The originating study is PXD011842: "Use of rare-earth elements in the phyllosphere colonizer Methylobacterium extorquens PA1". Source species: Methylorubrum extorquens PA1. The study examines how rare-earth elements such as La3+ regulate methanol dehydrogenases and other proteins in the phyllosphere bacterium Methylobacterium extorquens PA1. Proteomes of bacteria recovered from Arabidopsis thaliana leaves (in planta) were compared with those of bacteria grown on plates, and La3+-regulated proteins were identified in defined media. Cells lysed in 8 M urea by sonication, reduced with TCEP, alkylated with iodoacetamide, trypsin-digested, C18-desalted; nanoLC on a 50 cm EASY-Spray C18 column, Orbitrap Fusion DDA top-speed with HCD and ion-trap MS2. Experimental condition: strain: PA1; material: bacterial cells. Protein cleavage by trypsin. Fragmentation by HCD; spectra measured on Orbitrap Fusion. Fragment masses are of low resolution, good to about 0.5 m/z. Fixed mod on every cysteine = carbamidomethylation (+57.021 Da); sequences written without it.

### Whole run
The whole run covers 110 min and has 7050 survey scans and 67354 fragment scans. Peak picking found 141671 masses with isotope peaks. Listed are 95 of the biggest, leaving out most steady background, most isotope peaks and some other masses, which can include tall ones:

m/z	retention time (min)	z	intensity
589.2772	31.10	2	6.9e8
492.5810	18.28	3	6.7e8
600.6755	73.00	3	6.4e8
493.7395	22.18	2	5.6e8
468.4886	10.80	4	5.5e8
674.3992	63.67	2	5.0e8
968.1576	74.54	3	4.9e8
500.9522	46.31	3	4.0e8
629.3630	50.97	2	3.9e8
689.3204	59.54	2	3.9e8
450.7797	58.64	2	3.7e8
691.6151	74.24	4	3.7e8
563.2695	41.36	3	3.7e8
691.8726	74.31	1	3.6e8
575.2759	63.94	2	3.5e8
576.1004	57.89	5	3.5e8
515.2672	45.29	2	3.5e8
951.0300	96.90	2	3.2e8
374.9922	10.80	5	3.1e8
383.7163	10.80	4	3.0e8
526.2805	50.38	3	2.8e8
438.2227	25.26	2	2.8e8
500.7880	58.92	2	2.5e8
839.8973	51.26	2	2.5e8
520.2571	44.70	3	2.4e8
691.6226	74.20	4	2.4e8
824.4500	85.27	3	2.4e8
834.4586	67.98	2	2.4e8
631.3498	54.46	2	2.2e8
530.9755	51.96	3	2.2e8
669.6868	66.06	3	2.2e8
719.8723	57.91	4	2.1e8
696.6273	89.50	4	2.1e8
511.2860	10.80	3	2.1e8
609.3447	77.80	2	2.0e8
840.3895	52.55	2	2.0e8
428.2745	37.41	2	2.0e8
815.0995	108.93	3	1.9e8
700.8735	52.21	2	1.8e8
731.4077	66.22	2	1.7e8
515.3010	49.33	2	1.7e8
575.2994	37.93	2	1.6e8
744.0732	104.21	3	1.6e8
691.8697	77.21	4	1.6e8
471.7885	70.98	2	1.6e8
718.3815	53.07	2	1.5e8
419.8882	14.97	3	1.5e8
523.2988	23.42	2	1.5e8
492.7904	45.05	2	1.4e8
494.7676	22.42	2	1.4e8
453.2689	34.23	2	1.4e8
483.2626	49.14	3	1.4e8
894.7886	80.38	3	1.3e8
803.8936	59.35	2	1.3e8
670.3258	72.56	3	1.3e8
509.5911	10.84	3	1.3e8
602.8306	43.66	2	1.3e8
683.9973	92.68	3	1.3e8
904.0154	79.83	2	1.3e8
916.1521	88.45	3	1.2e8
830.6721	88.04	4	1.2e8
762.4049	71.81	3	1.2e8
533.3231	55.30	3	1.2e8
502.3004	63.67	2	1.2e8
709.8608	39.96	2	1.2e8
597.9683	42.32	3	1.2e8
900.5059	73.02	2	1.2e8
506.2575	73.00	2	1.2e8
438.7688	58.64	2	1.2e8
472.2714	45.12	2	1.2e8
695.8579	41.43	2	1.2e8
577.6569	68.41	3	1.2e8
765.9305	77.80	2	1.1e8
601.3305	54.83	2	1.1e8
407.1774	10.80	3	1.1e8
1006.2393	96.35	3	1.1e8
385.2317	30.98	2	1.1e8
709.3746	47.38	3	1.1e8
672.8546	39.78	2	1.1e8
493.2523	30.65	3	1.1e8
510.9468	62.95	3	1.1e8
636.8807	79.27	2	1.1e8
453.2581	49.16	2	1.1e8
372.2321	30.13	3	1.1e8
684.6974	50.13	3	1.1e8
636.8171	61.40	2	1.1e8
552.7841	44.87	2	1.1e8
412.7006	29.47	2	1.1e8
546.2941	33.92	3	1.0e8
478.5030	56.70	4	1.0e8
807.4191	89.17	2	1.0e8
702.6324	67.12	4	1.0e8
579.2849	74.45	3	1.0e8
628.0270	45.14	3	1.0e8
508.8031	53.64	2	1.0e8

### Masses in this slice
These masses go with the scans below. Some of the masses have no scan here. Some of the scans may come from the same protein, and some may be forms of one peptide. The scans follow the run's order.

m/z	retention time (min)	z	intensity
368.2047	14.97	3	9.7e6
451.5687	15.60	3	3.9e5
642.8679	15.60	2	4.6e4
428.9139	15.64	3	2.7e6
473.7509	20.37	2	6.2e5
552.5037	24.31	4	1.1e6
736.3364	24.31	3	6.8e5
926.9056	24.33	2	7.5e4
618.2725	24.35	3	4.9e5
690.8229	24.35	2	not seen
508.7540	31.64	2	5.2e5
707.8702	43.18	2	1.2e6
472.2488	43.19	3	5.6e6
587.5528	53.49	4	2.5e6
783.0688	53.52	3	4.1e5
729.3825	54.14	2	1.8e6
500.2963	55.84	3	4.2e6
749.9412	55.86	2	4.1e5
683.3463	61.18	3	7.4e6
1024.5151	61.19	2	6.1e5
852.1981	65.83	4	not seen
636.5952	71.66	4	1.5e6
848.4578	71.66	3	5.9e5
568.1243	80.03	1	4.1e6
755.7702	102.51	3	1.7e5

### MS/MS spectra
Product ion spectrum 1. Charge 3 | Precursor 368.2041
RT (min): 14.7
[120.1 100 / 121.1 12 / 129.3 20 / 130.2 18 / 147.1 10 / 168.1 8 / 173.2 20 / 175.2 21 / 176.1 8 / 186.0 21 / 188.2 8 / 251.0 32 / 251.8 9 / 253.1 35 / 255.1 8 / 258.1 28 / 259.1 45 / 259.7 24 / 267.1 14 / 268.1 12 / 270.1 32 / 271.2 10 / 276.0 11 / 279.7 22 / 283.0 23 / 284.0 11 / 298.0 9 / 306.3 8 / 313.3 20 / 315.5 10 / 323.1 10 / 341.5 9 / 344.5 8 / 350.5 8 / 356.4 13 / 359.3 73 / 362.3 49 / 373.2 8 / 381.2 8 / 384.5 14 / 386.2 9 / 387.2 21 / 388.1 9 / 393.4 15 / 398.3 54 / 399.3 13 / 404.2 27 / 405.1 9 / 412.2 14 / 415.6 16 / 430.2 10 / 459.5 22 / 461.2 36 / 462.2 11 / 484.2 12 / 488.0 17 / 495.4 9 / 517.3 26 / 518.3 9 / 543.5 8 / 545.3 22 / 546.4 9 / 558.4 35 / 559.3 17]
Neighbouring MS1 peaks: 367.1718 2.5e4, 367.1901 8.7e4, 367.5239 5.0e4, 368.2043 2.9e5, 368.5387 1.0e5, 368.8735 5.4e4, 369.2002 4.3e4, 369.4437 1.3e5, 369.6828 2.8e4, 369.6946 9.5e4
Top candidate: QGSLSEAVRR
Probability correct: 0.99
Source protein: Protein-tyrosine-phosphatase (KEC54_14335, A0A2N9AS16, Methylorubrum extorquens)
Assignments:
mz,ion
359.3,y6^2+
362.3,parent-H2O^3+
459.5,y8^2+
186.0,b2
175.2,y1
488.0,y9^2+
430.2,y3
386.2,b4
255.1,b3-H2O
168.1,b2-H2O

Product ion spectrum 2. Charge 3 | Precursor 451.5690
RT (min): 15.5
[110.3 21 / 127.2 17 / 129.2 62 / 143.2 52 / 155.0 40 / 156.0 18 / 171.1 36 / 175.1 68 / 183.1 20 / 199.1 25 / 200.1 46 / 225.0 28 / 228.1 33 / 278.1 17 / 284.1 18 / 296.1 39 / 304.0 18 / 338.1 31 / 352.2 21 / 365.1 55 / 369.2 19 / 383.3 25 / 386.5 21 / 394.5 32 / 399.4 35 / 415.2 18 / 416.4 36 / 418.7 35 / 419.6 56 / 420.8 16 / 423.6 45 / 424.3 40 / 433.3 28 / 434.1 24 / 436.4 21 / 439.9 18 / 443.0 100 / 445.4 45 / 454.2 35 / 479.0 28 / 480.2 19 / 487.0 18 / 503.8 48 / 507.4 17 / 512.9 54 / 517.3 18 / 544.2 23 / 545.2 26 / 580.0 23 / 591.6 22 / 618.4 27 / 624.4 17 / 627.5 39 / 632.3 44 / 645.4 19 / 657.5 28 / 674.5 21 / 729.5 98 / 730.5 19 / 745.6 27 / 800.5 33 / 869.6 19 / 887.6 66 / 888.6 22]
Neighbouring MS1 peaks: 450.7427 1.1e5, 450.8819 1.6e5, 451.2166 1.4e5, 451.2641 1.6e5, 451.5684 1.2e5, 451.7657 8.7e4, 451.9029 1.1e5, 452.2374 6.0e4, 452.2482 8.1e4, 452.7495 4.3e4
Top candidate: VASAHSAPSELQR
Probability correct: 0.99
Source protein: TerB family tellurite resistance protein (KEC54_01160, A0AAX3WI76, Methylorubrum extorquens)
Assignments:
mz,ion
729.5,y6
175.1,y1
887.6,y8
365.1,y6^2+
512.9,y9^2+
143.2,a2
632.3,y5
627.5,y12^2+
171.1,b2
416.4,y3
418.7,y12^3+
800.5,y7
545.2,y4
888.6,y8 13C
110.3,H immonium
730.5,y6 13C
624.4,b7

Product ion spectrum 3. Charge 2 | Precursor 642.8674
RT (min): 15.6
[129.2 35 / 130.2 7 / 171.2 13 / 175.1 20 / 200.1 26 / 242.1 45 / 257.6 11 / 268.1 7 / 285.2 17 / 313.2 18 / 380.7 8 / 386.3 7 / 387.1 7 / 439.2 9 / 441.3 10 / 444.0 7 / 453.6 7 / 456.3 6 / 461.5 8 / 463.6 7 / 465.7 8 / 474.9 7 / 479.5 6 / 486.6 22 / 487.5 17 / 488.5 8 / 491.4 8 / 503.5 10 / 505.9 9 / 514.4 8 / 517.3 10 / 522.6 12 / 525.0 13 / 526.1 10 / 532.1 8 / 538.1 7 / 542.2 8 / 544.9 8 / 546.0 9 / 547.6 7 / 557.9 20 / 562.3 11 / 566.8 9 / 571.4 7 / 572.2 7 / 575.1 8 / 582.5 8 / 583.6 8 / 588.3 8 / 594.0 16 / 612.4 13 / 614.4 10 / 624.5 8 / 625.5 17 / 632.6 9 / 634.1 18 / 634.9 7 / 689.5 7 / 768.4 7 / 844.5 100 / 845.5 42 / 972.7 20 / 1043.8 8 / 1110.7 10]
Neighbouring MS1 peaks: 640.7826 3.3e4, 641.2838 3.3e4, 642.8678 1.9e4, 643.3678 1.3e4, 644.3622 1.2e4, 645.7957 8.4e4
Top candidate: GLAAKPDDTIKR
Probability correct: 0.99
Source protein: Photosystem reaction center subunit H (BK022_23265, A0A1S1P1D8, Methylorubrum extorquens)
Assignments:
mz,ion
844.5,y7
242.1,b3
845.5,y7 13C
175.1,y1
972.7,y8
557.9,y10^2+
313.2,b4
634.1,parent-H2O^2+
285.2,a4 or y2-H2O
171.2,b2
522.6,y9^2+
614.4,y11^2+ or y5-H2O
441.3,b5
517.3,y4
1110.7,b11
768.4,b8

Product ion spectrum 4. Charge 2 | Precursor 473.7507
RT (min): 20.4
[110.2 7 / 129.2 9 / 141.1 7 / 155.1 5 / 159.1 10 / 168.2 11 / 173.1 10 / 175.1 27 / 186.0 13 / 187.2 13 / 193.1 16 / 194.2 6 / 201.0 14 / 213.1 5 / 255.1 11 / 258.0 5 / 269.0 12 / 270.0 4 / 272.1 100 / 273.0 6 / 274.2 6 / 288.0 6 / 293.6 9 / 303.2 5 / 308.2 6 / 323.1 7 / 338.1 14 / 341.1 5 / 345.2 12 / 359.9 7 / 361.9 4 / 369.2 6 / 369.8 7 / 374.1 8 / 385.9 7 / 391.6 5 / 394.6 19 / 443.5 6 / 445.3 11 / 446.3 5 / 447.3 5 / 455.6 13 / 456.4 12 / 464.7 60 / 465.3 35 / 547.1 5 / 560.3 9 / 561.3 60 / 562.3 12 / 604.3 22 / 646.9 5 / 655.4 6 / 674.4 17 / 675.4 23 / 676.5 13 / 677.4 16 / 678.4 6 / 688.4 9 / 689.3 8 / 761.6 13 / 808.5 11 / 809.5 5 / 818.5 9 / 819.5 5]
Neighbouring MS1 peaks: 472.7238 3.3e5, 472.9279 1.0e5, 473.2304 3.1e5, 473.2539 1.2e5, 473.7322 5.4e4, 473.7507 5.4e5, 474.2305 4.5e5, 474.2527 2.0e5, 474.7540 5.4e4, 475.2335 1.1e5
Top candidate: QGSLSEAVR
Probability correct: 0.99
Source protein: Protein-tyrosine-phosphatase (KEC54_14335, A0A2N9AS16, Methylorubrum extorquens)
Assignments:
mz,ion
272.1,y5-H2O^2+
464.7,parent-H2O^2+
561.3,y5
175.1,y1
674.4,y6
186.0,b2
562.3,y5 13C
345.2,y3
255.1,b3-H2O
818.5,y8
655.4,b7-H2O
369.2,b4-NH3
819.5,y8 13C

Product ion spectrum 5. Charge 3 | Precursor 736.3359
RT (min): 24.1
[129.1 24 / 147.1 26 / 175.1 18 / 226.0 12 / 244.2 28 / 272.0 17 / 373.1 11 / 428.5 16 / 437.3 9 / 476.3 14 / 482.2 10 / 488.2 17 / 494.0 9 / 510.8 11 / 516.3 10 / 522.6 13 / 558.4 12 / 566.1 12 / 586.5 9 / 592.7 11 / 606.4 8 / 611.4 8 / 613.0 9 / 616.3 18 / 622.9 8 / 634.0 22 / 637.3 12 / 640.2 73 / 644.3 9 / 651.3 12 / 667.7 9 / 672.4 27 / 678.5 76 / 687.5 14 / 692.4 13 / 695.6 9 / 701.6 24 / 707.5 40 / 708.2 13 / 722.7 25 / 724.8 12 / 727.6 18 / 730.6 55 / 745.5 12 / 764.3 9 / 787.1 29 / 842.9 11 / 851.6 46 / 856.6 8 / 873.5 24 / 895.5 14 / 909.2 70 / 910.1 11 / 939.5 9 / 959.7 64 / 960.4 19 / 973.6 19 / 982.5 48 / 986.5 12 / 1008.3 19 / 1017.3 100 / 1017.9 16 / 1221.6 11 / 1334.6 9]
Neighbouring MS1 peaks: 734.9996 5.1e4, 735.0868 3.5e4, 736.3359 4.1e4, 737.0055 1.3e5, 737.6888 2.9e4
Top candidate: SSDTDEEKAEEIQESREPK
Probability correct: 0.99
Source protein: Photosystem reaction center subunit H (BK022_23265, A0A1S1P1D8, Methylorubrum extorquens)
Assignments:
mz,ion
1017.3,y17^2+
678.5,y17^3+
640.2,y16^3+
909.2,y15^2+
959.7,y16^2+
730.6,parent-H2O^3+
982.5,b17^2+
851.6,y14^2+
707.5,y18^3+
787.1,y13^2+
244.2,y2
147.1,y1
722.7,y12^2+ or b13-H2O^2+
129.1,y1-H2O
873.5,y7
973.6,b17-H2O^2+
175.1,b2
616.3,y5
272.0,b3-H2O
488.2,b5-H2O
745.5,y6
986.5,y8
558.4,y9^2+
373.1,y3 or b4-H2O
1221.6,b11
482.2,b9^2+ or y12^3+
1334.6,b12
667.7,b12^2+
437.3,y7^2+
764.3,b7
494.0,y8^2+
622.9,y10^2+
611.4,b11^2+

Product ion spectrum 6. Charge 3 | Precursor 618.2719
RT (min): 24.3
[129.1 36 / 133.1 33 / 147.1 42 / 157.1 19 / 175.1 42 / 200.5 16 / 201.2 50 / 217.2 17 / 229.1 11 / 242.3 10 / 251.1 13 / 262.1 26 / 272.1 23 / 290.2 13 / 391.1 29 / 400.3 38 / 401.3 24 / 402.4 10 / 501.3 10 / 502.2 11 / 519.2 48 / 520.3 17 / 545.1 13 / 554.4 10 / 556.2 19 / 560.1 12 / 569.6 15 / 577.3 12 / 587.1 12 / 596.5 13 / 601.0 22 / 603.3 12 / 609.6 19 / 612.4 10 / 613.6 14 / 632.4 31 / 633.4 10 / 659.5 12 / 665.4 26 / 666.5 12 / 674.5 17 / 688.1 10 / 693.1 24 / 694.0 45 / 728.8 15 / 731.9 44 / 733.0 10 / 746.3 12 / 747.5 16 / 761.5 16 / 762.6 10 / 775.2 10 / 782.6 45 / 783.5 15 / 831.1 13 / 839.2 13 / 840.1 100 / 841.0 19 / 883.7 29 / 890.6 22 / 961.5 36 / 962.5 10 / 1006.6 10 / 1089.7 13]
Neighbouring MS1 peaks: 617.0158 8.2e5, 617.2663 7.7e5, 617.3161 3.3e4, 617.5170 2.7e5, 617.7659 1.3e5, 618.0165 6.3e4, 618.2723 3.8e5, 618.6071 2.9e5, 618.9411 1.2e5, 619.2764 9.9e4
Relative to scan 5, this peptide measures about 354.19 Da lighter. Shifted by that mass, divided by the ion's charge: scan 5's y5 to 262.1 (y2 here), y7 to 519.2 (y4 here), y8 to 632.4 (y5 here), y14^2+ to 674.5 (y11^2+ here), y16^2+ to 782.6 (y13^2+ here).
Top candidate: SSDTDEEKAEEIQESR
Probability correct: 0.99
Source protein: Photosystem reaction center subunit H (BK022_23265, A0A1S1P1D8, Methylorubrum extorquens)
Assignments:
mz,ion
840.1,y14^2+ or b15^2+
519.2,y4
782.6,y13^2+
731.9,y12^2+ or b13^2+
175.1,y1 or b2
147.1,a2
961.5,y8
632.4,y5
391.1,b4 or y3
883.7,y15^2+
262.1,y2
272.1,b3-H2O
890.6,y7
157.1,b2-H2O or y1-H2O
520.3,y4 13C
674.5,y11^2+
761.5,y6
1089.7,y9
290.2,b3
746.3,b7-H2O
502.2,y4-NH3
962.5,y8 13C
612.4,parent-H2O^3+
762.6,y6 13C
501.3,y4-H2O
633.4,y5 13C

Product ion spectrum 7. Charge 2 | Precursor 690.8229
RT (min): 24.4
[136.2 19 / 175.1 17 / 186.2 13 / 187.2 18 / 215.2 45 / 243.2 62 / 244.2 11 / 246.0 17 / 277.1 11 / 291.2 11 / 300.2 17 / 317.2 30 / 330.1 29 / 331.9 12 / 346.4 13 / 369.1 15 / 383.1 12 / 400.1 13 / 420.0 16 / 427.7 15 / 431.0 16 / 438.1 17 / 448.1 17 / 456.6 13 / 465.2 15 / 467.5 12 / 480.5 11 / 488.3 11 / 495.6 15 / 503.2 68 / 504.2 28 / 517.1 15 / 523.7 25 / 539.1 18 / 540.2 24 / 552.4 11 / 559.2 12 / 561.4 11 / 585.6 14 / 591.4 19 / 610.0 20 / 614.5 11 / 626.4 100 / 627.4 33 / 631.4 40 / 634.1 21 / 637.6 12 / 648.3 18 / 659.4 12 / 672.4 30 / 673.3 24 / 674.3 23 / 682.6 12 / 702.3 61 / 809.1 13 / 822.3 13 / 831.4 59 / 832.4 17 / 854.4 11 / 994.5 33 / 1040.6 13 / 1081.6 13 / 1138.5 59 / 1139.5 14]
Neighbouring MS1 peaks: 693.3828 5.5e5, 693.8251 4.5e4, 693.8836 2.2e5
Top candidate: LEGSYEAQGEAAR
Probability correct: 0.99
Source protein: Efflux RND transporter permease subunit (KEC54_15850, A0AAX3WBP3, Methylorubrum extorquens)
Assignments:
mz,ion
503.2,y5
243.2,b2
702.3,y7
831.4,y8
1138.5,y11
215.2,a2
631.4,y6
994.5,y9
317.2,y3
504.2,y5 13C
136.2,Y immonium
300.2,b3
175.1,y1
832.4,y8 13C
369.1,b4-H2O
1139.5,y11 13C
1081.6,y10

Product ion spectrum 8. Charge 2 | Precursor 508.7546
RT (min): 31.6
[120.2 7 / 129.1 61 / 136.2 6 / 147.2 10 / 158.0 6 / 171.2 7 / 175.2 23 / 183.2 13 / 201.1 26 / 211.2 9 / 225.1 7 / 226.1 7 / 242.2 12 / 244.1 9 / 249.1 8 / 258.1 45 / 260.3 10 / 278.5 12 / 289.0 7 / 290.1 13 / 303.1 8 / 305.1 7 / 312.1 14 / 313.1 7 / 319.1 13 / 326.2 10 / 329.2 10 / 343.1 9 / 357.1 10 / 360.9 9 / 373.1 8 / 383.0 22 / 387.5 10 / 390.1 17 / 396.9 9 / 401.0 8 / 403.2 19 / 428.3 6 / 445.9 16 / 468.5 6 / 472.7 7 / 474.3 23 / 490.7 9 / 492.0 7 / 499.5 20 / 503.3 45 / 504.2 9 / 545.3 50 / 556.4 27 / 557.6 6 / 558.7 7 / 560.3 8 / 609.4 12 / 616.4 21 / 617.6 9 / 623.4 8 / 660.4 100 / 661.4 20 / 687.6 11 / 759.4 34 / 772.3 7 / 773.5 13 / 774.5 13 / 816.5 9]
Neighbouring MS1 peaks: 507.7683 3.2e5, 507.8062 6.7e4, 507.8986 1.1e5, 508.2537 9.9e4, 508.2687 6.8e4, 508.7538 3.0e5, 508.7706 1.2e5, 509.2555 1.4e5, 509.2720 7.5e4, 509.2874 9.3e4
Top candidate: GAEVDAALRD
Probability correct: 0.99
Source protein: Protein-tyrosine-phosphatase (KEC54_14335, A0A2N9AS16, Methylorubrum extorquens)
Assignments:
mz,ion
660.4,y6
129.1,b2
545.3,y5
258.1,b3
759.4,y7
474.3,y4
661.4,y6 13C
403.2,y3
290.1,y2
329.2,a4
357.1,b4

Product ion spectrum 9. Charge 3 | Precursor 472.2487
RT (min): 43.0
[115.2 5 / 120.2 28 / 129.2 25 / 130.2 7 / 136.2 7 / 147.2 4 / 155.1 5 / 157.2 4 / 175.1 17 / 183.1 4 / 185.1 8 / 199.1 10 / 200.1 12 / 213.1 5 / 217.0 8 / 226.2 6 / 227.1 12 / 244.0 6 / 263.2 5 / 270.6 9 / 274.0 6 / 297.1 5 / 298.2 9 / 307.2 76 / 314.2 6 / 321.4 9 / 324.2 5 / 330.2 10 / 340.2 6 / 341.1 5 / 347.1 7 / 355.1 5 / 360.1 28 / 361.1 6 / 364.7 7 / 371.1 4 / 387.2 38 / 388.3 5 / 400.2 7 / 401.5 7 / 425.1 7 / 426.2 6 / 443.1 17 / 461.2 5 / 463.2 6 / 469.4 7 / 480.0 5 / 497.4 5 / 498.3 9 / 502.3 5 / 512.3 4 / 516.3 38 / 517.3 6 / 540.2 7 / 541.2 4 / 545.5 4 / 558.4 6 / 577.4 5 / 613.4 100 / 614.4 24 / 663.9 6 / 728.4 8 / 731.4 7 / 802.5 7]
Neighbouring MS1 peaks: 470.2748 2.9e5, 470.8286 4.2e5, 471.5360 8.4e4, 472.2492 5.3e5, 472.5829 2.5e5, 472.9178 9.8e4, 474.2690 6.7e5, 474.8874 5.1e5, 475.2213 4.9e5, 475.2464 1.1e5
Top candidate: AKNEPFDPELVR
Probability correct: 0.99
Source protein: Biotin carboxyl carrier protein of acetyl-CoA carboxylase (accB, A0AAX3WHY1, Methylorubrum extorquens)
Assignments:
mz,ion
613.4,y5
307.2,y5^2+
516.3,y4
387.2,y3
120.2,F immonium
614.4,y5 13C
443.1,b4
175.1,y1
200.1,b2
498.3,y4-H2O
270.6,b5^2+
728.4,y6
540.2,b5
802.5,b7
364.7,y6^2+
517.3,y4 13C
314.2,b3
388.3,y3 13C
183.1,b2-NH3

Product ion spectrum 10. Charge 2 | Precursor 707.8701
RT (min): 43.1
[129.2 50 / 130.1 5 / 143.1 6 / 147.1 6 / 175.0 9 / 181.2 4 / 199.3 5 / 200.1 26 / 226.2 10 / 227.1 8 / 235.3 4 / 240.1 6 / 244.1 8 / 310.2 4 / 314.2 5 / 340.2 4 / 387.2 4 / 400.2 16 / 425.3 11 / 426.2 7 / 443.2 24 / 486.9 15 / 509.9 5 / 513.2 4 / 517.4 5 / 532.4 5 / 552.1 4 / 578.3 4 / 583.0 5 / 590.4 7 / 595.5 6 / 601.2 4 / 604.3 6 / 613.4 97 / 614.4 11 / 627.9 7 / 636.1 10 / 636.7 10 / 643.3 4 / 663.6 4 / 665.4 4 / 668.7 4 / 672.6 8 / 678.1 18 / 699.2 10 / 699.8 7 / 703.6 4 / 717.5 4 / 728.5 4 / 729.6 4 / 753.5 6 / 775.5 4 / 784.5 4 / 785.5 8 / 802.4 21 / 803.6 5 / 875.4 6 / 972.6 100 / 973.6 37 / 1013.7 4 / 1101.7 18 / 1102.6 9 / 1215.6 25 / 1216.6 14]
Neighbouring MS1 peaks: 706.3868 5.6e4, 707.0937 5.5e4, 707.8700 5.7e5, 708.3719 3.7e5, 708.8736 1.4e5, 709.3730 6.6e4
The same neutral mass as scan 9, at another charge and at about the same time. The peaks in common include scan 9's b2, b3, b4, b7, y1, y3, y5 and y6.
Top candidate: AKNEPFDPELVR
Probability correct: 0.99
Source protein: Biotin carboxyl carrier protein of acetyl-CoA carboxylase (accB, A0AAX3WHY1, Methylorubrum extorquens)
Assignments:
mz,ion
972.6,y8
613.4,y5
973.6,y8 13C
200.1,b2
1215.6,y10
443.2,b4
802.4,b7
1101.7,y9
486.9,y8^2+
1216.6,y10 13C
614.4,y5 13C
425.3,b4-H2O
699.2,parent-H2O^2+
1102.6,y9 13C
175.0,y1
672.6,y11^2+
785.5,b7-NH3
875.4,y7
314.2,b3
387.2,y3
728.5,y6
784.5,b7-H2O

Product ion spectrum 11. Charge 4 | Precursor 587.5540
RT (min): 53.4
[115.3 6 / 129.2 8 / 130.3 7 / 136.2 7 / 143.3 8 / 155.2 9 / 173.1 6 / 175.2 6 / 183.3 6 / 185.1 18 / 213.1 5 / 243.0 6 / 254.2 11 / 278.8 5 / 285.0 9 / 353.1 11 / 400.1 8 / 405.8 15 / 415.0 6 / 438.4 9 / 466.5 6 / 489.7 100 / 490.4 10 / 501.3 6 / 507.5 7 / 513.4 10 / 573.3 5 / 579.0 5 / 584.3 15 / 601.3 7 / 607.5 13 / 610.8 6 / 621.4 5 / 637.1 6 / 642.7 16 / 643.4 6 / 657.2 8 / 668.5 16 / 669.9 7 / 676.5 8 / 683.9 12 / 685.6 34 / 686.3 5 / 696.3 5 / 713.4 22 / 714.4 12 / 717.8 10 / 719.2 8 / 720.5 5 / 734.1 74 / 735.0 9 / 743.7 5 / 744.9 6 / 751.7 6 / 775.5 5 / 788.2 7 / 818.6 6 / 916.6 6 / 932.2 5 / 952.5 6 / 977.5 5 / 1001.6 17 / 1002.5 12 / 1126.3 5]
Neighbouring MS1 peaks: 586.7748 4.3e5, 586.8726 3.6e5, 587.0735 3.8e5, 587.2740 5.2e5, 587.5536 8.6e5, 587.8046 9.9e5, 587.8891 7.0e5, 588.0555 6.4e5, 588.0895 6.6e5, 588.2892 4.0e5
Top candidate: FHDAIEPAPGVVLPEREDVEK
Probability correct: 0.99
Source protein: Protein-tyrosine-phosphatase (KEC54_14335, A0A2N9AS16, Methylorubrum extorquens)
Assignments:
mz,ion
489.7,b9^2+ or y13^3+
734.1,y13^2+
685.6,y12^2+
713.4,b6
1001.6,y8
405.8,b7^2+
584.3,b5
607.5,y10^2+
714.4,b6 13C
1002.5,y8 13C
490.4,y4
513.4,y14^3+
438.4,y11^3+
285.0,b2
657.2,y11^2+
400.1,b3
129.2,y1-H2O
143.3,b2^2+
601.3,y5-H2O
501.3,y8^2+
775.5,y6

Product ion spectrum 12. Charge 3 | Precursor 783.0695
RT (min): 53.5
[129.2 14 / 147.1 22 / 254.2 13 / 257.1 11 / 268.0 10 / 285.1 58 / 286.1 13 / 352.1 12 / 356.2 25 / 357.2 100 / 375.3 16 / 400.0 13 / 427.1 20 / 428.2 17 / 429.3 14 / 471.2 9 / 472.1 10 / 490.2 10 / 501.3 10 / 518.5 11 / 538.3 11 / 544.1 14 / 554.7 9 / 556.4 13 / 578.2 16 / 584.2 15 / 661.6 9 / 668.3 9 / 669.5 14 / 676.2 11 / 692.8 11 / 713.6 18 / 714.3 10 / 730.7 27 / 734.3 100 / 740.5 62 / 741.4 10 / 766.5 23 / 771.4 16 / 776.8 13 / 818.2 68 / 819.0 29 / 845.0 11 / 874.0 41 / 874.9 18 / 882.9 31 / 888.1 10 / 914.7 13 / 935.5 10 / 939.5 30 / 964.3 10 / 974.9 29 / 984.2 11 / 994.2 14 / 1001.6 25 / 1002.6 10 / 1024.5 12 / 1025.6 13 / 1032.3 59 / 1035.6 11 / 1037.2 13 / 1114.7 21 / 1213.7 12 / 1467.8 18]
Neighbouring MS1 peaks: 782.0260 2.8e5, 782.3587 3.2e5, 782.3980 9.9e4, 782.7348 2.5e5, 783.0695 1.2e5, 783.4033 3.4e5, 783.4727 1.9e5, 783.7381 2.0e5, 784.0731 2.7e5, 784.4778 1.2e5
The same neutral mass as scan 11, at another charge and at about the same time. The peaks in common include that scan's b2, b5 and y8.
Top candidate: FHDAIEPAPGVVLPEREDVEK
Probability correct: 0.99
Source protein: Protein-tyrosine-phosphatase (KEC54_14335, A0A2N9AS16, Methylorubrum extorquens)
Assignments:
mz,ion
357.2,b6^2+
734.3,y13^2+ or y20^3+
818.2,y15^2+
1032.3,y19^2+
285.1,b2
882.9,y16^2+
939.5,y17^2+
974.9,y18^2+
1001.6,y8
147.1,y1
1114.7,y9
713.6,b6 or b14-H2O^2+
375.3,y3
584.2,b5
129.2,y1-H2O
1213.7,y10
257.1,a2
1035.6,b10
518.5,b10^2+
1002.6,y8 13C
471.2,b4

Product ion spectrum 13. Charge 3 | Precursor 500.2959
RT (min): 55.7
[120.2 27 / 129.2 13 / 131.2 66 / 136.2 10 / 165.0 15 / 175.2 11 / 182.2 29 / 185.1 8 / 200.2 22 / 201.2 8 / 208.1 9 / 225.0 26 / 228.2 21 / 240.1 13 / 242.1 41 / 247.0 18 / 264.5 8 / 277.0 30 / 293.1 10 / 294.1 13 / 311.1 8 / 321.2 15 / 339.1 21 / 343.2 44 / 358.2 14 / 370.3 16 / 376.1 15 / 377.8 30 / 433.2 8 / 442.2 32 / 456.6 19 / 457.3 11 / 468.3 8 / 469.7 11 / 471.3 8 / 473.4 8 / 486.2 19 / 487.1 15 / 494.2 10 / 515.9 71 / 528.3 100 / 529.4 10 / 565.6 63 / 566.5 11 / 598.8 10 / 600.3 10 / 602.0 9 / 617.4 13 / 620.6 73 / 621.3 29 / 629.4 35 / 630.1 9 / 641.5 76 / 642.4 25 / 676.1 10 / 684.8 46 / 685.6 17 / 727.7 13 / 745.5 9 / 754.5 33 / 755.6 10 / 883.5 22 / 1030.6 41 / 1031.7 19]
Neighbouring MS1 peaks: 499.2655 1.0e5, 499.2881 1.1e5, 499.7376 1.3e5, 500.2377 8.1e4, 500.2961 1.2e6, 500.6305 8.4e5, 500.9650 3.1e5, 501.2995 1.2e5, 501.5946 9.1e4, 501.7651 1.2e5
Top candidate: LQQVFEIIGKPAR
Probability correct: 0.50
Next best: LQQVFELIGKPAR 0.50
Mass alone cannot separate the I and L versions.
Source protein: Ferritin-like domain-containing protein (KEC54_20385, A0AAX3WBF3, Methylorubrum extorquens)
Assignments for the first candidate:
mz,ion
528.3,y5
641.5,y6
515.9,y9^2+
565.6,y10^2+
343.2,y3
242.1,b2
1030.6,y9
629.4,y11^2+
754.5,y7
442.2,y8^2+
377.8,y7^2+
120.2,F immonium
642.4,y6 13C
883.5,y8
228.2,y2-H2O
486.2,b8^2+
1031.7,y9 13C
370.3,b3
321.2,y6^2+
175.2,y1
755.6,y7 13C
529.4,y5 13C
745.5,b6
471.3,y4

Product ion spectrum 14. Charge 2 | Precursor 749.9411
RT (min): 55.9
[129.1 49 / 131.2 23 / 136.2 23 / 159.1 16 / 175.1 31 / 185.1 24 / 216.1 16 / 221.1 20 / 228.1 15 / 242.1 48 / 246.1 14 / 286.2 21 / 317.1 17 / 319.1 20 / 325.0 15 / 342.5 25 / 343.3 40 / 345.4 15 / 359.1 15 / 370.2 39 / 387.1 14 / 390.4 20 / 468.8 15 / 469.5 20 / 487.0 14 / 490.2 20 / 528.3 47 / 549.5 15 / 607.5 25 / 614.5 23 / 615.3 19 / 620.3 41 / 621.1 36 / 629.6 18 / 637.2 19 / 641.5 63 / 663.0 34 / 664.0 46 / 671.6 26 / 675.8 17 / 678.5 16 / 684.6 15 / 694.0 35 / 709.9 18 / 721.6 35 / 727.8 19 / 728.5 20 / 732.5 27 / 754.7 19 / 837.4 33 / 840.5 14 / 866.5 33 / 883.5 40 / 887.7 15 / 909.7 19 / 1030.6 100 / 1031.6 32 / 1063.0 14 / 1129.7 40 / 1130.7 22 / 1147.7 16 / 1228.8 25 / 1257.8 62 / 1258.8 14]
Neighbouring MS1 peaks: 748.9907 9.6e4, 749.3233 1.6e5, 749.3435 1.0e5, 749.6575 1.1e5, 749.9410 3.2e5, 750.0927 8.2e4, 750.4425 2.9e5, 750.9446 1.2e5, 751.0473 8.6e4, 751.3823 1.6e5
Top candidate: LQQVFEIIGKPAR
Probability correct: 0.50
Next best: LQQVFELIGKPAR 0.50
Mass alone cannot separate the I and L versions.
Source protein: Ferritin-like domain-containing protein (KEC54_20385, A0AAX3WBF3, Methylorubrum extorquens)
Assignments for the first candidate:
mz,ion
1030.6,y9
641.5,y6
1257.8,y11
242.1,b2
528.3,y5
1129.7,y10
883.5,y8
343.3,y3
370.2,b3
663.0,b12^2+
1031.6,y9 13C
175.1,y1
1130.7,y10 13C
629.6,y11^2+
684.6,y12-H2O^2+
228.1,y2-H2O
1258.8,y11 13C
840.5,b7-H2O
246.1,y2

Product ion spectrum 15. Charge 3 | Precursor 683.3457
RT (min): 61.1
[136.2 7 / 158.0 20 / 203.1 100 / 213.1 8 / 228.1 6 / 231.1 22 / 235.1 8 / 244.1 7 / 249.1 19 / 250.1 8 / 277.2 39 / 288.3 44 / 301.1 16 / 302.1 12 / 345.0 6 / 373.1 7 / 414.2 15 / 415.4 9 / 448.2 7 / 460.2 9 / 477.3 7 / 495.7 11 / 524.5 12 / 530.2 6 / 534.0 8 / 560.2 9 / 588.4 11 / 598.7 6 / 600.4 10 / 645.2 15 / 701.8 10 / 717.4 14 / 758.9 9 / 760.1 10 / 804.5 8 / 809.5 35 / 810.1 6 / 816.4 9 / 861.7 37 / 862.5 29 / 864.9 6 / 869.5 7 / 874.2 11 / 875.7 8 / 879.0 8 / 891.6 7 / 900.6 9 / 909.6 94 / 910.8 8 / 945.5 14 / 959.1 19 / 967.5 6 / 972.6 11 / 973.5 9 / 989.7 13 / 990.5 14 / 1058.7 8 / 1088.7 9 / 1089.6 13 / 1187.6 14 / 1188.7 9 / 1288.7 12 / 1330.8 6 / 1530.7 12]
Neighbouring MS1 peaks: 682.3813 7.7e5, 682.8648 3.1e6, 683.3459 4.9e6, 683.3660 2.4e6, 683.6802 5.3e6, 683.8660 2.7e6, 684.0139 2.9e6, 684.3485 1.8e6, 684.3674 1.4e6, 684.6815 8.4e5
Top candidate: MVAETDLTEIEVEKGDLR
Probability correct: 0.99
Source protein: Biotin carboxyl carrier protein of acetyl-CoA carboxylase (accB, A0AAX3WHY1, Methylorubrum extorquens)
Assignments:
mz,ion
203.1,a2
909.6,y16^2+
288.3,y2
809.5,y14^2+
231.1,b2
959.1,y17^2+
414.2,b4-NH3
645.2,y11^2+
717.4,y6
945.5,y8
1187.6,y10
990.5,b9
1288.7,y11
874.2,y15^2+
495.7,b9^2+
588.4,y5
701.8,y12^2+
816.4,y7
460.2,y4
900.6,y16-H2O^2+
758.9,y13^2+
1188.7,y10 13C
213.1,b2-H2O
1058.7,y9
864.9,y15-H2O^2+

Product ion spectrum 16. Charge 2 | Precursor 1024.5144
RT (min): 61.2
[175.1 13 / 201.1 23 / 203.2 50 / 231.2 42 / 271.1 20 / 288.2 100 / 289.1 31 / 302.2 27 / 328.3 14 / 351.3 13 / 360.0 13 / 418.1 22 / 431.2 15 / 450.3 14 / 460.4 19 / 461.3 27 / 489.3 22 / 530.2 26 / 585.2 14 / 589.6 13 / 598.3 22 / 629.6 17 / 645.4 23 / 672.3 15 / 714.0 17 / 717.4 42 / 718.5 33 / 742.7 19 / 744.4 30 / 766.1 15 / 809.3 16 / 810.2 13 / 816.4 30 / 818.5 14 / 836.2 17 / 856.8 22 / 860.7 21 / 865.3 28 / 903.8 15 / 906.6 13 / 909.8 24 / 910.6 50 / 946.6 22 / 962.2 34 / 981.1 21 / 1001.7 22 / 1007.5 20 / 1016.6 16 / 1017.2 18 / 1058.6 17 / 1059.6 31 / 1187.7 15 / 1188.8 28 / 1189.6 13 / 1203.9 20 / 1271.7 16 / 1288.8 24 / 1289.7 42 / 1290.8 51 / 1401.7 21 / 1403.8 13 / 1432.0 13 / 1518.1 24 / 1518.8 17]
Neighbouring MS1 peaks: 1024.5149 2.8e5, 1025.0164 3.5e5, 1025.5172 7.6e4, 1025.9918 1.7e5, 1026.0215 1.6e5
The same neutral mass as scan 15, in a different charge state and at about the same time. The peaks in common include that scan's b2, y2, y6, y7, y9, y10, y11 and y14^2+.
Top candidate: MVAETDLTEIEVEKGDLR
Probability correct: 0.99
Source protein: Biotin carboxyl carrier protein of acetyl-CoA carboxylase (accB, A0AAX3WHY1, Methylorubrum extorquens)
Assignments:
mz,ion
288.2,y2
203.2,a2
717.4,y6
231.2,b2
816.4,y7
302.2,b3
1288.8,y11
1401.7,y12
271.1,y2-NH3
1058.6,y9
1271.7,y11-NH3
809.3,y14^2+
431.2,b4
1187.7,y10
175.1,y1

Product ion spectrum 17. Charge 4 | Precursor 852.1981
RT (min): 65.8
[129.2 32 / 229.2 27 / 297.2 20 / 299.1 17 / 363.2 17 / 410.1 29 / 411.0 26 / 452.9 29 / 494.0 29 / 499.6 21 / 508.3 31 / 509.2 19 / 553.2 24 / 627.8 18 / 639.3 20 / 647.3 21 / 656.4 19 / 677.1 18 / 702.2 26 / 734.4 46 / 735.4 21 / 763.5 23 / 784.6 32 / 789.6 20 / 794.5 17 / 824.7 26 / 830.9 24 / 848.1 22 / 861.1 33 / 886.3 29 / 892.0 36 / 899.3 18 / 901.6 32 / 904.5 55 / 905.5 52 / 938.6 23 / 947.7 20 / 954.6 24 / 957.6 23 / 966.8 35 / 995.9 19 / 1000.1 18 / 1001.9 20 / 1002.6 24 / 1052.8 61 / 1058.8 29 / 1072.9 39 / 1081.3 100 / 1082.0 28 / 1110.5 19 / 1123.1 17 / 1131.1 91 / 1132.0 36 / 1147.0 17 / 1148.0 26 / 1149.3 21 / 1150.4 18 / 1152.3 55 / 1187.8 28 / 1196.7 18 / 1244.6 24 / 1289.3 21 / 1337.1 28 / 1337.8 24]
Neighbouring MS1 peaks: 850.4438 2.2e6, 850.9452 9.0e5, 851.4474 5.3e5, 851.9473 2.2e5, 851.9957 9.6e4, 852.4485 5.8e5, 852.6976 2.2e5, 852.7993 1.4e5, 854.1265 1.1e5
Top candidate: SGAGHPGAVPSPMVGTAYLRPSPDAKPFIEIGTK
Probability correct: 0.90
Source protein: Biotin carboxyl carrier protein of acetyl-CoA carboxylase (accB, A0AAX3WHY1, Methylorubrum extorquens)
Assignments:
mz,ion
1081.3,y20^2+
1131.1,y21^2+
1052.8,y19^2+
904.5,y8
1152.3,b24^2+
734.4,b9
966.8,y17^2+
129.2,y1-H2O
508.3,b12^2+
452.9,y8^2+
410.1,b5
1337.1,y25^2+
1187.8,b25^2+
1244.6,y23^2+
848.1,parent-H2O^4+
735.4,b9 13C
1001.9,y18^2+

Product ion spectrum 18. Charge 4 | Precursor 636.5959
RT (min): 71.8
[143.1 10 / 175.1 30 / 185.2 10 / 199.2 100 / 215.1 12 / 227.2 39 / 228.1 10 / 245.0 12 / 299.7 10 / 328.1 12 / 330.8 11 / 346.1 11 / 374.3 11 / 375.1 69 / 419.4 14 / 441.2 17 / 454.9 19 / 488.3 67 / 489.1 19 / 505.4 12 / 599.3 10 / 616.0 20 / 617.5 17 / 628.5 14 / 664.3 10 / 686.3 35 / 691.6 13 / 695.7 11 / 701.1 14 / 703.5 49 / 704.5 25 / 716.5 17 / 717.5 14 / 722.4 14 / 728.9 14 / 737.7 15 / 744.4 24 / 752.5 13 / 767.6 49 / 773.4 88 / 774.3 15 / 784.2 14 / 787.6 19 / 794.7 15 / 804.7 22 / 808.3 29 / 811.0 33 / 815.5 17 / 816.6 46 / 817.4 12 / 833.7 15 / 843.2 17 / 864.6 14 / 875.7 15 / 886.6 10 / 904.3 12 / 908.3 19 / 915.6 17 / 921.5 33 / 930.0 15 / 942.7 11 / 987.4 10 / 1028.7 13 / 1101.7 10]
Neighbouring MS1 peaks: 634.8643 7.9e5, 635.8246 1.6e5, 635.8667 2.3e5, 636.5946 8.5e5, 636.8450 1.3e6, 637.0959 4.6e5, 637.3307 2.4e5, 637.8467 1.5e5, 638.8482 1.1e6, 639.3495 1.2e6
Top candidate: LLDETLQEEKKTDALLSQIAER
Probability correct: 0.99
Source protein: Ferritin-like domain-containing protein (KEC54_20385, A0AAX3WBF3, Methylorubrum extorquens)
Assignments:
mz,ion
199.2,a2
773.4,y20^3+
375.1,y3
488.3,y4
703.5,y6
816.6,y7
227.2,b2
811.0,y21^3+
175.1,y1
808.3,b14^2+
704.5,y6 13C
489.1,y4 13C
930.0,y16^2+
864.6,b15^2+
817.4,y7 13C
1101.7,y19^2+
599.3,y5-NH3

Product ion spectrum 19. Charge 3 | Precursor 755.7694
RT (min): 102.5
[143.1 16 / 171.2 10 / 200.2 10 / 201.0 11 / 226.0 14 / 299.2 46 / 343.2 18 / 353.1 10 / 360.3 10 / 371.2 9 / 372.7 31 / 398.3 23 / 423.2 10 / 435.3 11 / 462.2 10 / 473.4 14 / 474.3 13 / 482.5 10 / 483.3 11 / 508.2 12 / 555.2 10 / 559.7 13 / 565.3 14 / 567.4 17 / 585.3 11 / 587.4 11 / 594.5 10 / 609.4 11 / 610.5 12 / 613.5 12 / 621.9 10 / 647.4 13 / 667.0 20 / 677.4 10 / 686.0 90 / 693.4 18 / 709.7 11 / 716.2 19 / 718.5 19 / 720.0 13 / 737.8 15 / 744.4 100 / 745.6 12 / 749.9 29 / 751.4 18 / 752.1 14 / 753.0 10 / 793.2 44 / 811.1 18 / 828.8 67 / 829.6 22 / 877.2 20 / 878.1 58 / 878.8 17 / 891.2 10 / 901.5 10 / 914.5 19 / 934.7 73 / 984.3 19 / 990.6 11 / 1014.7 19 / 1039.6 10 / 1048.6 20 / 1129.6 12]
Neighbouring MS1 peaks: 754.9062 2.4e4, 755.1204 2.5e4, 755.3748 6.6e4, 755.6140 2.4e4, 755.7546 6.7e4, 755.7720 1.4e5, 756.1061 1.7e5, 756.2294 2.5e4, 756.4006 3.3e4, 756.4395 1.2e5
Top candidate: GIQVLVATLGALDGQIKDLQGR
Probability correct: 0.99
Source protein: Capsule biosynthesis protein (KEC54_22945, A0AAX3WCM9, Methylorubrum extorquens)
Assignments:
mz,ion
686.0,y13^2+
934.7,y18^2+
828.8,y16^2+
878.1,y17^2+
299.2,b3
793.2,y15^2+
749.9,parent-H2O^3+
398.3,b4
829.6,y7
1048.6,y20^2+
1014.7,y9
984.3,y19^2+
343.2,y3-NH3
143.1,a2
565.3,y10^2+
473.4,y4
1129.6,y10
610.5,b6
483.3,a5
171.2,b2
621.9,y11^2+
360.3,y3

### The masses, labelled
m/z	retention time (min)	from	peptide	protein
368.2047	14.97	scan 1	QGSLSEAVRR	Protein-tyrosine-phosphatase (A0A2N9AS16)
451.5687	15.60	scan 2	VASAHSAPSELQR	TerB family tellurite resistance protein (A0AAX3WI76)
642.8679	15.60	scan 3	GLAAKPDDTIKR	Photosystem reaction center subunit H (A0A1S1P1D8)
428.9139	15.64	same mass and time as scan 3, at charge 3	GLAAKPDDTIKR	Photosystem reaction center subunit H (A0A1S1P1D8)
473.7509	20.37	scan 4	QGSLSEAVR	Protein-tyrosine-phosphatase (A0A2N9AS16)
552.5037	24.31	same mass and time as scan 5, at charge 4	SSDTDEEKAEEIQESREPK	Photosystem reaction center subunit H (A0A1S1P1D8)
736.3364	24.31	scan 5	SSDTDEEKAEEIQESREPK	Photosystem reaction center subunit H (A0A1S1P1D8)
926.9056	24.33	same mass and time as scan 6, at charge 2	SSDTDEEKAEEIQESR	Photosystem reaction center subunit H (A0A1S1P1D8)
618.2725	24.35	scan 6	SSDTDEEKAEEIQESR	Photosystem reaction center subunit H (A0A1S1P1D8)
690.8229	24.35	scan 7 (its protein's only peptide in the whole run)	LEGSYEAQGEAAR	Efflux RND transporter permease subunit (A0AAX3WBP3) (rests on one peptide)
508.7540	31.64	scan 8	GAEVDAALRD	Protein-tyrosine-phosphatase (A0A2N9AS16)
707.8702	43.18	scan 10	AKNEPFDPELVR	accB
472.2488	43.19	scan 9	AKNEPFDPELVR	accB
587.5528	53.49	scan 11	FHDAIEPAPGVVLPEREDVEK	Protein-tyrosine-phosphatase (A0A2N9AS16)
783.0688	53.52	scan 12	FHDAIEPAPGVVLPEREDVEK	Protein-tyrosine-phosphatase (A0A2N9AS16)
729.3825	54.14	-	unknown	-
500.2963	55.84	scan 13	LQQVFEIIGKPAR (I or L uncertain)	Ferritin-like domain-containing protein (A0AAX3WBF3)
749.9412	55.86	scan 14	LQQVFEIIGKPAR (I or L uncertain)	Ferritin-like domain-containing protein (A0AAX3WBF3)
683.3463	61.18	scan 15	MVAETDLTEIEVEKGDLR	accB
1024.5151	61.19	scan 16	MVAETDLTEIEVEKGDLR	accB
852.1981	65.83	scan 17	SGAGHPGAVPSPMVGTAYLRPSPDAKPFIEIGTK	accB
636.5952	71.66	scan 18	LLDETLQEEKKTDALLSQIAER	Ferritin-like domain-containing protein (A0AAX3WBF3)
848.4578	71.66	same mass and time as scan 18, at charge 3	LLDETLQEEKKTDALLSQIAER	Ferritin-like domain-containing protein (A0AAX3WBF3)
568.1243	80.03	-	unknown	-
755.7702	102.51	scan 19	GIQVLVATLGALDGQIKDLQGR	Capsule biosynthesis protein (A0AAX3WCM9)

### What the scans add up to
- Scans 1, 4, 8, 11 and 12: 4 peptides of Protein-tyrosine-phosphatase (KEC54_14335, A0A2N9AS16, Methylorubrum extorquens). These scans cover residues 55-75, 151-160 and 182-191 of its 191 residues.
- Scans 3, 5 and 6: 3 peptides of Photosystem reaction center subunit H (BK022_23265, A0A1S1P1D8, Methylorubrum extorquens). These scans cover residues 79-109 of its 119 residues.
- Scans 9, 10, 15, 16 and 17: 3 peptides of Biotin carboxyl carrier protein of acetyl-CoA carboxylase (accB, A0AAX3WHY1, Methylorubrum extorquens). These scans cover residues 2-13, 18-35 and 75-108 of its 156 residues.
- Scans 13, 14 and 18: 2 peptides of Ferritin-like domain-containing protein (KEC54_20385, A0AAX3WBF3, Methylorubrum extorquens). These scans cover residues 60-72 and 136-157 of its 180 residues.